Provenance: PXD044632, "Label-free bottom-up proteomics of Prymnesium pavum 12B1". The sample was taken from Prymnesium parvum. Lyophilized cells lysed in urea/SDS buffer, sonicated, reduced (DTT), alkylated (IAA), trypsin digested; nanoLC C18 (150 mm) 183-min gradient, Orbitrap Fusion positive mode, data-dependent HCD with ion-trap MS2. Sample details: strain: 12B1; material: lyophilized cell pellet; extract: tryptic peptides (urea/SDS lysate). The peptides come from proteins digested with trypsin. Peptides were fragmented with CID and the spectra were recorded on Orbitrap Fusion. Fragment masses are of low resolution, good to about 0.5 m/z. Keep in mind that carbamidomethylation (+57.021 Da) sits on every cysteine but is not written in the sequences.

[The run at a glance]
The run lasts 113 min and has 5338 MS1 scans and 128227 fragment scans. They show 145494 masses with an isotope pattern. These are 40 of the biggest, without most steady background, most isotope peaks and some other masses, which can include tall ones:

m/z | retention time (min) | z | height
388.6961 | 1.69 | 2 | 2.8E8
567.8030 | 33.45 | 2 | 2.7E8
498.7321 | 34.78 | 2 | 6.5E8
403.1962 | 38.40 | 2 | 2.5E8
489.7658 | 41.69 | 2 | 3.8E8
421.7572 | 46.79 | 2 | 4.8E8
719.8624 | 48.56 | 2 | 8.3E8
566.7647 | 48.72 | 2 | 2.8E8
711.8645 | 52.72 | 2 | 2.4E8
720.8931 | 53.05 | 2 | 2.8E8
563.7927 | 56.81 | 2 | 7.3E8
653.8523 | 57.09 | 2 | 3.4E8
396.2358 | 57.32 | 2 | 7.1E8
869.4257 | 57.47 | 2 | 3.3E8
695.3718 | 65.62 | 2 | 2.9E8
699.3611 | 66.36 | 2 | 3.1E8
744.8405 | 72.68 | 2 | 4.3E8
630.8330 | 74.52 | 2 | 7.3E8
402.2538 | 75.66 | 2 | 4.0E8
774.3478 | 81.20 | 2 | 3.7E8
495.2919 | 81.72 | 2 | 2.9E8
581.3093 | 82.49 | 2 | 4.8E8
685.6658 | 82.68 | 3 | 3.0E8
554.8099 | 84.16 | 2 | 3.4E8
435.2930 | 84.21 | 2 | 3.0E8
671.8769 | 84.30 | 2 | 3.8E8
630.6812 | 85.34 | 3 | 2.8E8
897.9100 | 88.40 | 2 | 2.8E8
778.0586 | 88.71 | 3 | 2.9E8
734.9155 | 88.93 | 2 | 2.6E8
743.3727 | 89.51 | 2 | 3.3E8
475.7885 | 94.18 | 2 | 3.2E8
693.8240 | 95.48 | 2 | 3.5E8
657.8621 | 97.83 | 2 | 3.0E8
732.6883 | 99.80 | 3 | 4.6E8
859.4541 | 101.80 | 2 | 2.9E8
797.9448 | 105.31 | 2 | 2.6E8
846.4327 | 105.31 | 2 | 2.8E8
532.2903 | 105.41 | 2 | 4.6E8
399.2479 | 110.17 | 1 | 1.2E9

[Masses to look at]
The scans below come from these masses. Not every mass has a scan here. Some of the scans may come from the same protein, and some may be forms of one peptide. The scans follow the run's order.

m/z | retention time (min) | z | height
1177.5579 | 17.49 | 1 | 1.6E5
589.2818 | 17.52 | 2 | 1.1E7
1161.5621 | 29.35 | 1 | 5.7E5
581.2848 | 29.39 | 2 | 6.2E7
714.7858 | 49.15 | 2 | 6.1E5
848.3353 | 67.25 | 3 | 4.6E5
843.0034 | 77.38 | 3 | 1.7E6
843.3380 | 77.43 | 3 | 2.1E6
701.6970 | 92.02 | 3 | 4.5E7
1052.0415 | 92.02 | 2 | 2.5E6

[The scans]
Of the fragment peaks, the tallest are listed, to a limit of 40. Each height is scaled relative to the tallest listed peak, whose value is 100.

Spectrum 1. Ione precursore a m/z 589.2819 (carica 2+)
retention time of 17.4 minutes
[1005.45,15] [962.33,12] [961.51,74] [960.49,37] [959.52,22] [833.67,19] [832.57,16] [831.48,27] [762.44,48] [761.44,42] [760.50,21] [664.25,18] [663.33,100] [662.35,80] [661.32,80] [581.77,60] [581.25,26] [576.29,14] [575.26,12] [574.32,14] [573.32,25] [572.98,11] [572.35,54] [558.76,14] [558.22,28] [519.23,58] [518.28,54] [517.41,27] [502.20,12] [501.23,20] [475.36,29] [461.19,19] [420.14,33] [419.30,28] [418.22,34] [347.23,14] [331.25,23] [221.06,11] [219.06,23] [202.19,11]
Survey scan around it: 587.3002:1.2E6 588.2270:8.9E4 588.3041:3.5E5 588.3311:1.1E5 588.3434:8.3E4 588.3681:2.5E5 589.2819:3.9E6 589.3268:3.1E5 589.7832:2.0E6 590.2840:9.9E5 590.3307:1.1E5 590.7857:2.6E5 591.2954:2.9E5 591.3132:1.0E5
What it could be:
#1 AM[+15.9949]QAVSNEGVR [firm]
Source protein: GS catalytic domain-containing protein (AB1Y20_014018, A0AB34II45)
Marked peaks: y3 at 331.25 | y5 at 574.32 | y6 at 661.32 | y7 at 760.50 | y8 at 831.48 | y9 at 959.52 | b2 at 219.06 | b3 at 347.23 | b4 at 418.22 | b5 at 517.41 | a6 at 576.29 | y8 iso1 at 832.57

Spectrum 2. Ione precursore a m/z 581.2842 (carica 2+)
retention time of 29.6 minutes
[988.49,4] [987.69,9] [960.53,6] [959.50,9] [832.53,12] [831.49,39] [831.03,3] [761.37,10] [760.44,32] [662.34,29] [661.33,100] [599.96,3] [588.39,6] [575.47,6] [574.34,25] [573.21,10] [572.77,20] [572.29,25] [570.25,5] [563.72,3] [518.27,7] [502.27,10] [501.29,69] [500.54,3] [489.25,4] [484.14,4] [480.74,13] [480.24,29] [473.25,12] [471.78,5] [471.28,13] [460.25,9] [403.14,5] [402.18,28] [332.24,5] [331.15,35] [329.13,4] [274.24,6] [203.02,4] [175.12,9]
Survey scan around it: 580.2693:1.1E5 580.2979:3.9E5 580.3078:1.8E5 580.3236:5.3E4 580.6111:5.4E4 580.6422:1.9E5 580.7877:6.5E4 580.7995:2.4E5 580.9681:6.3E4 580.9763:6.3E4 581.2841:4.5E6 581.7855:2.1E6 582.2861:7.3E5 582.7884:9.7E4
Against scan 1, this peptide measures about 16.00 Da lighter. Shared peaks include that scan's y5, y6, y7, y8 and y9. Moved by the same mass: that scan's b2 to 203.02, b4 to 402.18, b5 to 501.29.
What it could be:
#1 AMQAVSNEGVR [firm]
Source protein: GS catalytic domain-containing protein (AB1Y20_014018, A0AB34II45)
Marked peaks: y2 at 274.24 | y4 at 460.25 | y5 at 574.34 | y6 at 661.33 | y7 at 760.44 | y8 at 831.49 | y9 at 959.50 | y9^2+ at 480.24 | b2 at 203.02 | b4 at 402.18 | b5 at 501.29 | b6 at 588.39 | y9-18^2+ at 471.28 | b5-17 at 484.14 | b6-18 at 570.25 | a5 at 473.25 | y1 or a2 at 175.12 | b3 or y3 at 331.15 | precursor-18^2+ at 572.29 | b4 iso1 at 403.14 | b5 iso1 at 502.27 | y5 iso1 at 575.47 | y6 iso1 at 662.34 | y7 iso1 at 761.37 | y8 iso1 at 832.53 | y9 iso1 at 960.53

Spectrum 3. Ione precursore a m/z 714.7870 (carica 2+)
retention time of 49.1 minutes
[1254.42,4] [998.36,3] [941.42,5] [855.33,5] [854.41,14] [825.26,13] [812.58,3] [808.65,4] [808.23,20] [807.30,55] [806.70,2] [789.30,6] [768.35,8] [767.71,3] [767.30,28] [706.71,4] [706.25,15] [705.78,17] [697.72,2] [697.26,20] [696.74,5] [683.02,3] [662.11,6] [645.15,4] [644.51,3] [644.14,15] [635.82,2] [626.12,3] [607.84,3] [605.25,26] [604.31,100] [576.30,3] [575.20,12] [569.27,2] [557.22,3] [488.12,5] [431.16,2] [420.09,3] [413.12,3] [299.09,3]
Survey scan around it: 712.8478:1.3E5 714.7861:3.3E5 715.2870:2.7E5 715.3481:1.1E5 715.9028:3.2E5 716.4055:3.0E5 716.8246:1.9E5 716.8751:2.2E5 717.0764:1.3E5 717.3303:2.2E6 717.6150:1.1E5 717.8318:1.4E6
What it could be:
#1 [+27.9949]-GETDGSSYPSGGMR [good]
Source protein: GS catalytic domain-containing protein (AB1Y20_014018, A0AB34II45)
Marked peaks: y4 at 420.09 | y6 at 604.31 | y7 at 767.30 | y8 at 854.41 | y9 at 941.42 | y10 at 998.36 | y12^2+ at 607.84 | b4 at 431.16 | b5 at 488.12 | b6 at 575.20 | b7 at 662.11 | b8 at 825.26 | b13 at 1254.42 | b3-17 at 299.09 | b4-18 at 413.12 | b7-18 at 644.14 | b8-18 at 807.30 | precursor-18^2+ at 705.78 | b6 iso1 at 576.30 | y6 iso1 at 605.25 | b8-18 iso1 at 808.23 | y8 iso1 at 855.33

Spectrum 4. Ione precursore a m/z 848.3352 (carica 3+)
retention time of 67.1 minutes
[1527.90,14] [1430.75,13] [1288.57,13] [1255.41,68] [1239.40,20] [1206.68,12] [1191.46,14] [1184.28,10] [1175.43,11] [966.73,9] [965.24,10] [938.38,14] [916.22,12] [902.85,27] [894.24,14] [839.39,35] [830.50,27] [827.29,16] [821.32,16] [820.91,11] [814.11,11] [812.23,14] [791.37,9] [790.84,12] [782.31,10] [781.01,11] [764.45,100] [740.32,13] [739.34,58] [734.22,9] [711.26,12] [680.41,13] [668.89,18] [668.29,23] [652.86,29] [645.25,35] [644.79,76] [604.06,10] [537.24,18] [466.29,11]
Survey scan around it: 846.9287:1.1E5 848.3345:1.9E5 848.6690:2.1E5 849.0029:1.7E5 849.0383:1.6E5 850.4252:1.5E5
What it could be:
#1 GQEM[+15.9949]CDHYM[+15.9949]APPNQLAMACMR [good]
Source protein: GS catalytic domain-containing protein (AB1Y20_014018, A0AB34II45)
Marked peaks: y3 at 466.29 | y4 at 537.24 | y5 at 668.29 | y6 at 739.34 | y10 at 1191.46 | y11 at 1288.57 | y11^2+ at 644.79 | y12^2+ at 680.41 | b9 at 1184.28 | b10 at 1255.41 | b13^2+ at 782.31 | b15^2+ at 902.85 | b16^2+ at 938.38 | y6 iso1 at 740.32

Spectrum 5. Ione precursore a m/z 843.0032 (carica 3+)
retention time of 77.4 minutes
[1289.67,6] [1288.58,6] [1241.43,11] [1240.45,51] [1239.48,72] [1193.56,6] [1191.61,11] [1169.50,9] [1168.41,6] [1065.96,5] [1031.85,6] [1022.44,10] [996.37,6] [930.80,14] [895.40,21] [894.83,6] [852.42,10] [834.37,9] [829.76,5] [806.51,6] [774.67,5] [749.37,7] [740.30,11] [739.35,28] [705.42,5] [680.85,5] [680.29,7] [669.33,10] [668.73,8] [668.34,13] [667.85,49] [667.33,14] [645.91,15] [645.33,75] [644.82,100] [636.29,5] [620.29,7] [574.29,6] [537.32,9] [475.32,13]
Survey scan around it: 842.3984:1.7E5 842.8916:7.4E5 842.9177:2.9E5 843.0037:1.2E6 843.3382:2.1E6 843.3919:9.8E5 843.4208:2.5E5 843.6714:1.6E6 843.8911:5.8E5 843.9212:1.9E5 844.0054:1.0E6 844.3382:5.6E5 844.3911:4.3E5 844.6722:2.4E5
Compared with scan 4, the neutral mass is about 16.00 Da lighter. Recurring here: that scan's y4, y5, y6, y10, y11, y11^2+ and y12^2+. Moved by the same mass, divided by the ion's charge: scan 4's b9 to 1168.41, b10 to 1239.48, b15^2+ to 894.83, b16^2+ to 930.80.
What it could be:
#1 GQEM[+15.9949]CDHYMAPPNQLAMACMR [fair]
#2 GQEMCDHYM[+15.9949]APPNQLAMACMR [speculative]
Source protein: GS catalytic domain-containing protein (AB1Y20_014018, A0AB34II45)
Marked peaks for the first candidate: y4 at 537.32 | y5 at 668.34 | y6 at 739.35 | y7 at 852.42 | y10 at 1191.61 | y11 at 1288.58 | y11^2+ at 644.82 | y12^2+ at 680.29 | b9 at 1168.41 | b10 at 1239.48 | b10^2+ at 620.29 | b15^2+ at 894.83 | b16^2+ at 930.80 | y7-18 at 834.37 | b18-18^2+ at 1022.44 | y6 iso1 at 740.30 | b10 iso1 at 1240.45

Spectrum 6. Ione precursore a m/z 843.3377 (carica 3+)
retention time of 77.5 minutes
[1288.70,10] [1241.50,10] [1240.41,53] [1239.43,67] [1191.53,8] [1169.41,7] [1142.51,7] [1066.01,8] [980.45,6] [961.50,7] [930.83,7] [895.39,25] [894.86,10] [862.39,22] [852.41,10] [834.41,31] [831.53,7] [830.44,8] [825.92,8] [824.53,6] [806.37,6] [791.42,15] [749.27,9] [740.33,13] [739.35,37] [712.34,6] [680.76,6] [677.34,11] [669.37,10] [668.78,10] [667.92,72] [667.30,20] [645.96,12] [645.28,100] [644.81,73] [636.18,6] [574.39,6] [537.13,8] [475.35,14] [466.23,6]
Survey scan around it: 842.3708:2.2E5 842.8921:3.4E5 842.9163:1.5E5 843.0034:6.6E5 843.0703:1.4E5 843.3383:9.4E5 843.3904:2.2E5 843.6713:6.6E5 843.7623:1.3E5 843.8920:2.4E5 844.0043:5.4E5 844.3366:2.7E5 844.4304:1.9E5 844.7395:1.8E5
What it could be:
#1 GQEMCDHYM[+15.9949]APPNQLAMACMR with an M+1 precursor [tentative]
#2 GQEM[+15.9949]CDHYMAPPNQLAMACMR with an M+1 precursor [tentative]
Source protein: GS catalytic domain-containing protein (AB1Y20_014018, A0AB34II45)
Marked peaks for the first candidate: y3 at 466.23 | y4 at 537.13 | y6 at 739.35 | y7 at 852.41 | y8 at 980.45 | y10 at 1191.53 | y11 at 1288.70 | y11^2+ at 645.28 | y16^2+ at 961.50 | b10 at 1239.43 | b15^2+ at 894.86 | y7-18 at 834.41 | y6 iso1 at 740.33 | b10 iso1 at 1240.41

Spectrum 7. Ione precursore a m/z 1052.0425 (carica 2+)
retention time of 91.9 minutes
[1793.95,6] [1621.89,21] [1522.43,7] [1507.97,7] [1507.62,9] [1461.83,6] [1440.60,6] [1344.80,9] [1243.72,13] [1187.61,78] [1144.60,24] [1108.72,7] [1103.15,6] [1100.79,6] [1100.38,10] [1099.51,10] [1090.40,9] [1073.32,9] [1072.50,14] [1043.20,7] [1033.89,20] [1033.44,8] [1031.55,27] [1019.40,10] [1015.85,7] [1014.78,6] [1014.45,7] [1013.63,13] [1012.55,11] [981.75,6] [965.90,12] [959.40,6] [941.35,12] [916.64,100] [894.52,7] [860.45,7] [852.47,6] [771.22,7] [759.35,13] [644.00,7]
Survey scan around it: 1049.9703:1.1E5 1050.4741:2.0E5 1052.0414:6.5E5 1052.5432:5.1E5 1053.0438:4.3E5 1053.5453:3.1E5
What it could be:
#1 ATHTAGGYTVLDPSSPIFLR [good]
Source protein: GS catalytic domain-containing protein (AB1Y20_014018, A0AB34II45)
Marked peaks: y8 at 916.64 | y9 at 1031.55 | y10 at 1144.60 | y11 at 1243.72 | y12 at 1344.80 | y13 at 1507.97 | y15 at 1621.89 | y17 at 1793.95 | y18^2+ at 965.90 | b8 at 759.35 | b9 at 860.45 | b10 at 959.40 | b11 at 1072.50 | b12 at 1187.61 | y9-18 at 1013.63 | b10-18 at 941.35 | b15-18 at 1440.60 | precursor-18^2+ at 1043.20 | b11 iso1 at 1073.32

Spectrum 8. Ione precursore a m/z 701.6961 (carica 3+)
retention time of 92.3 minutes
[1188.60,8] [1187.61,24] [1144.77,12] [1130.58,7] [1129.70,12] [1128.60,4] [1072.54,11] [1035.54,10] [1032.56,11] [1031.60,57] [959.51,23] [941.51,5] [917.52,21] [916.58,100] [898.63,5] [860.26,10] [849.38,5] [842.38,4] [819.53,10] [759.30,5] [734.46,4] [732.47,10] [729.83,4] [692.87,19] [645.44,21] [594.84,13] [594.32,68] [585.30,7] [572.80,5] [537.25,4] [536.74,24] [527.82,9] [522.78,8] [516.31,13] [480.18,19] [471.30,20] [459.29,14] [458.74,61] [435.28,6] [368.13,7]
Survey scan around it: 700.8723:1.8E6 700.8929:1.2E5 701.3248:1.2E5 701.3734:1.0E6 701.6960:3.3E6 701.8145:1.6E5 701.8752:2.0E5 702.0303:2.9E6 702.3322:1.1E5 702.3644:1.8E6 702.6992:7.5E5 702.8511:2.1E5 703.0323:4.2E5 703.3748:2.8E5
The same neutral mass as scan 7, in a different charge state and at about the same time. The peaks in common include that scan's b8, b10, b11, b12, y8, y9 and y10.
What it could be:
#1 ATHTAGGYTVLDPSSPIFLR [good]
Source protein: GS catalytic domain-containing protein (AB1Y20_014018, A0AB34II45)
Marked peaks: y3 at 435.28 | y5 at 645.44 | y6 at 732.47 | y7 at 819.53 | y8 at 916.58 | y8^2+ at 458.74 | y9 at 1031.60 | y9^2+ at 516.31 | y10 at 1144.77 | y10^2+ at 572.80 | b8 at 759.30 | b10 at 959.51 | b10^2+ at 480.18 | b11 at 1072.54 | b11^2+ at 536.74 | b12 at 1187.61 | b12^2+ at 594.32 | b15^2+ at 729.83 | y8-18 at 898.63 | b9-18 at 842.38 | b10-18 at 941.51 | b10-18^2+ at 471.30 | b11-18^2+ at 527.82 | b12-18^2+ at 585.30 | y8 iso1 at 917.52 | y9 iso1 at 1032.56 | b12 iso1 at 1188.60

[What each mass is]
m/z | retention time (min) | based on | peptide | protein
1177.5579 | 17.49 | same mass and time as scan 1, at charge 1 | AM[+15.9949]QAVSNEGVR | GS catalytic domain-containing protein (A0AB34II45)
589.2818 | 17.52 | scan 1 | AM[+15.9949]QAVSNEGVR | GS catalytic domain-containing protein (A0AB34II45)
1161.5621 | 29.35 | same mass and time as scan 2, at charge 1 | AMQAVSNEGVR | GS catalytic domain-containing protein (A0AB34II45)
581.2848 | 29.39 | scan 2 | AMQAVSNEGVR | GS catalytic domain-containing protein (A0AB34II45)
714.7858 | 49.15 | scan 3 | [+27.9949]-GETDGSSYPSGGMR | GS catalytic domain-containing protein (A0AB34II45)
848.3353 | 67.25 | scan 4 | GQEM[+15.9949]CDHYM[+15.9949]APPNQLAMACMR | GS catalytic domain-containing protein (A0AB34II45)
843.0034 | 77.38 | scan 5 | GQEM[+15.9949]CDHYMAPPNQLAMACMR (site uncertain) | GS catalytic domain-containing protein (A0AB34II45)
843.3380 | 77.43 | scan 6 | GQEMCDHYM[+15.9949]APPNQLAMACMR with an M+1 precursor (site uncertain) | GS catalytic domain-containing protein (A0AB34II45)
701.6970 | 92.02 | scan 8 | ATHTAGGYTVLDPSSPIFLR | GS catalytic domain-containing protein (A0AB34II45)
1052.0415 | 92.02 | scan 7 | ATHTAGGYTVLDPSSPIFLR | GS catalytic domain-containing protein (A0AB34II45)

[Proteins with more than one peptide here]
- Scans 1, 2, 3, 4, 5, 6, 7 and 8: 4 peptides of GS catalytic domain-containing protein (AB1Y20_014018, A0AB34II45). These scans cover residues 134-167, 194-204 and 255-275 of its 707 residues.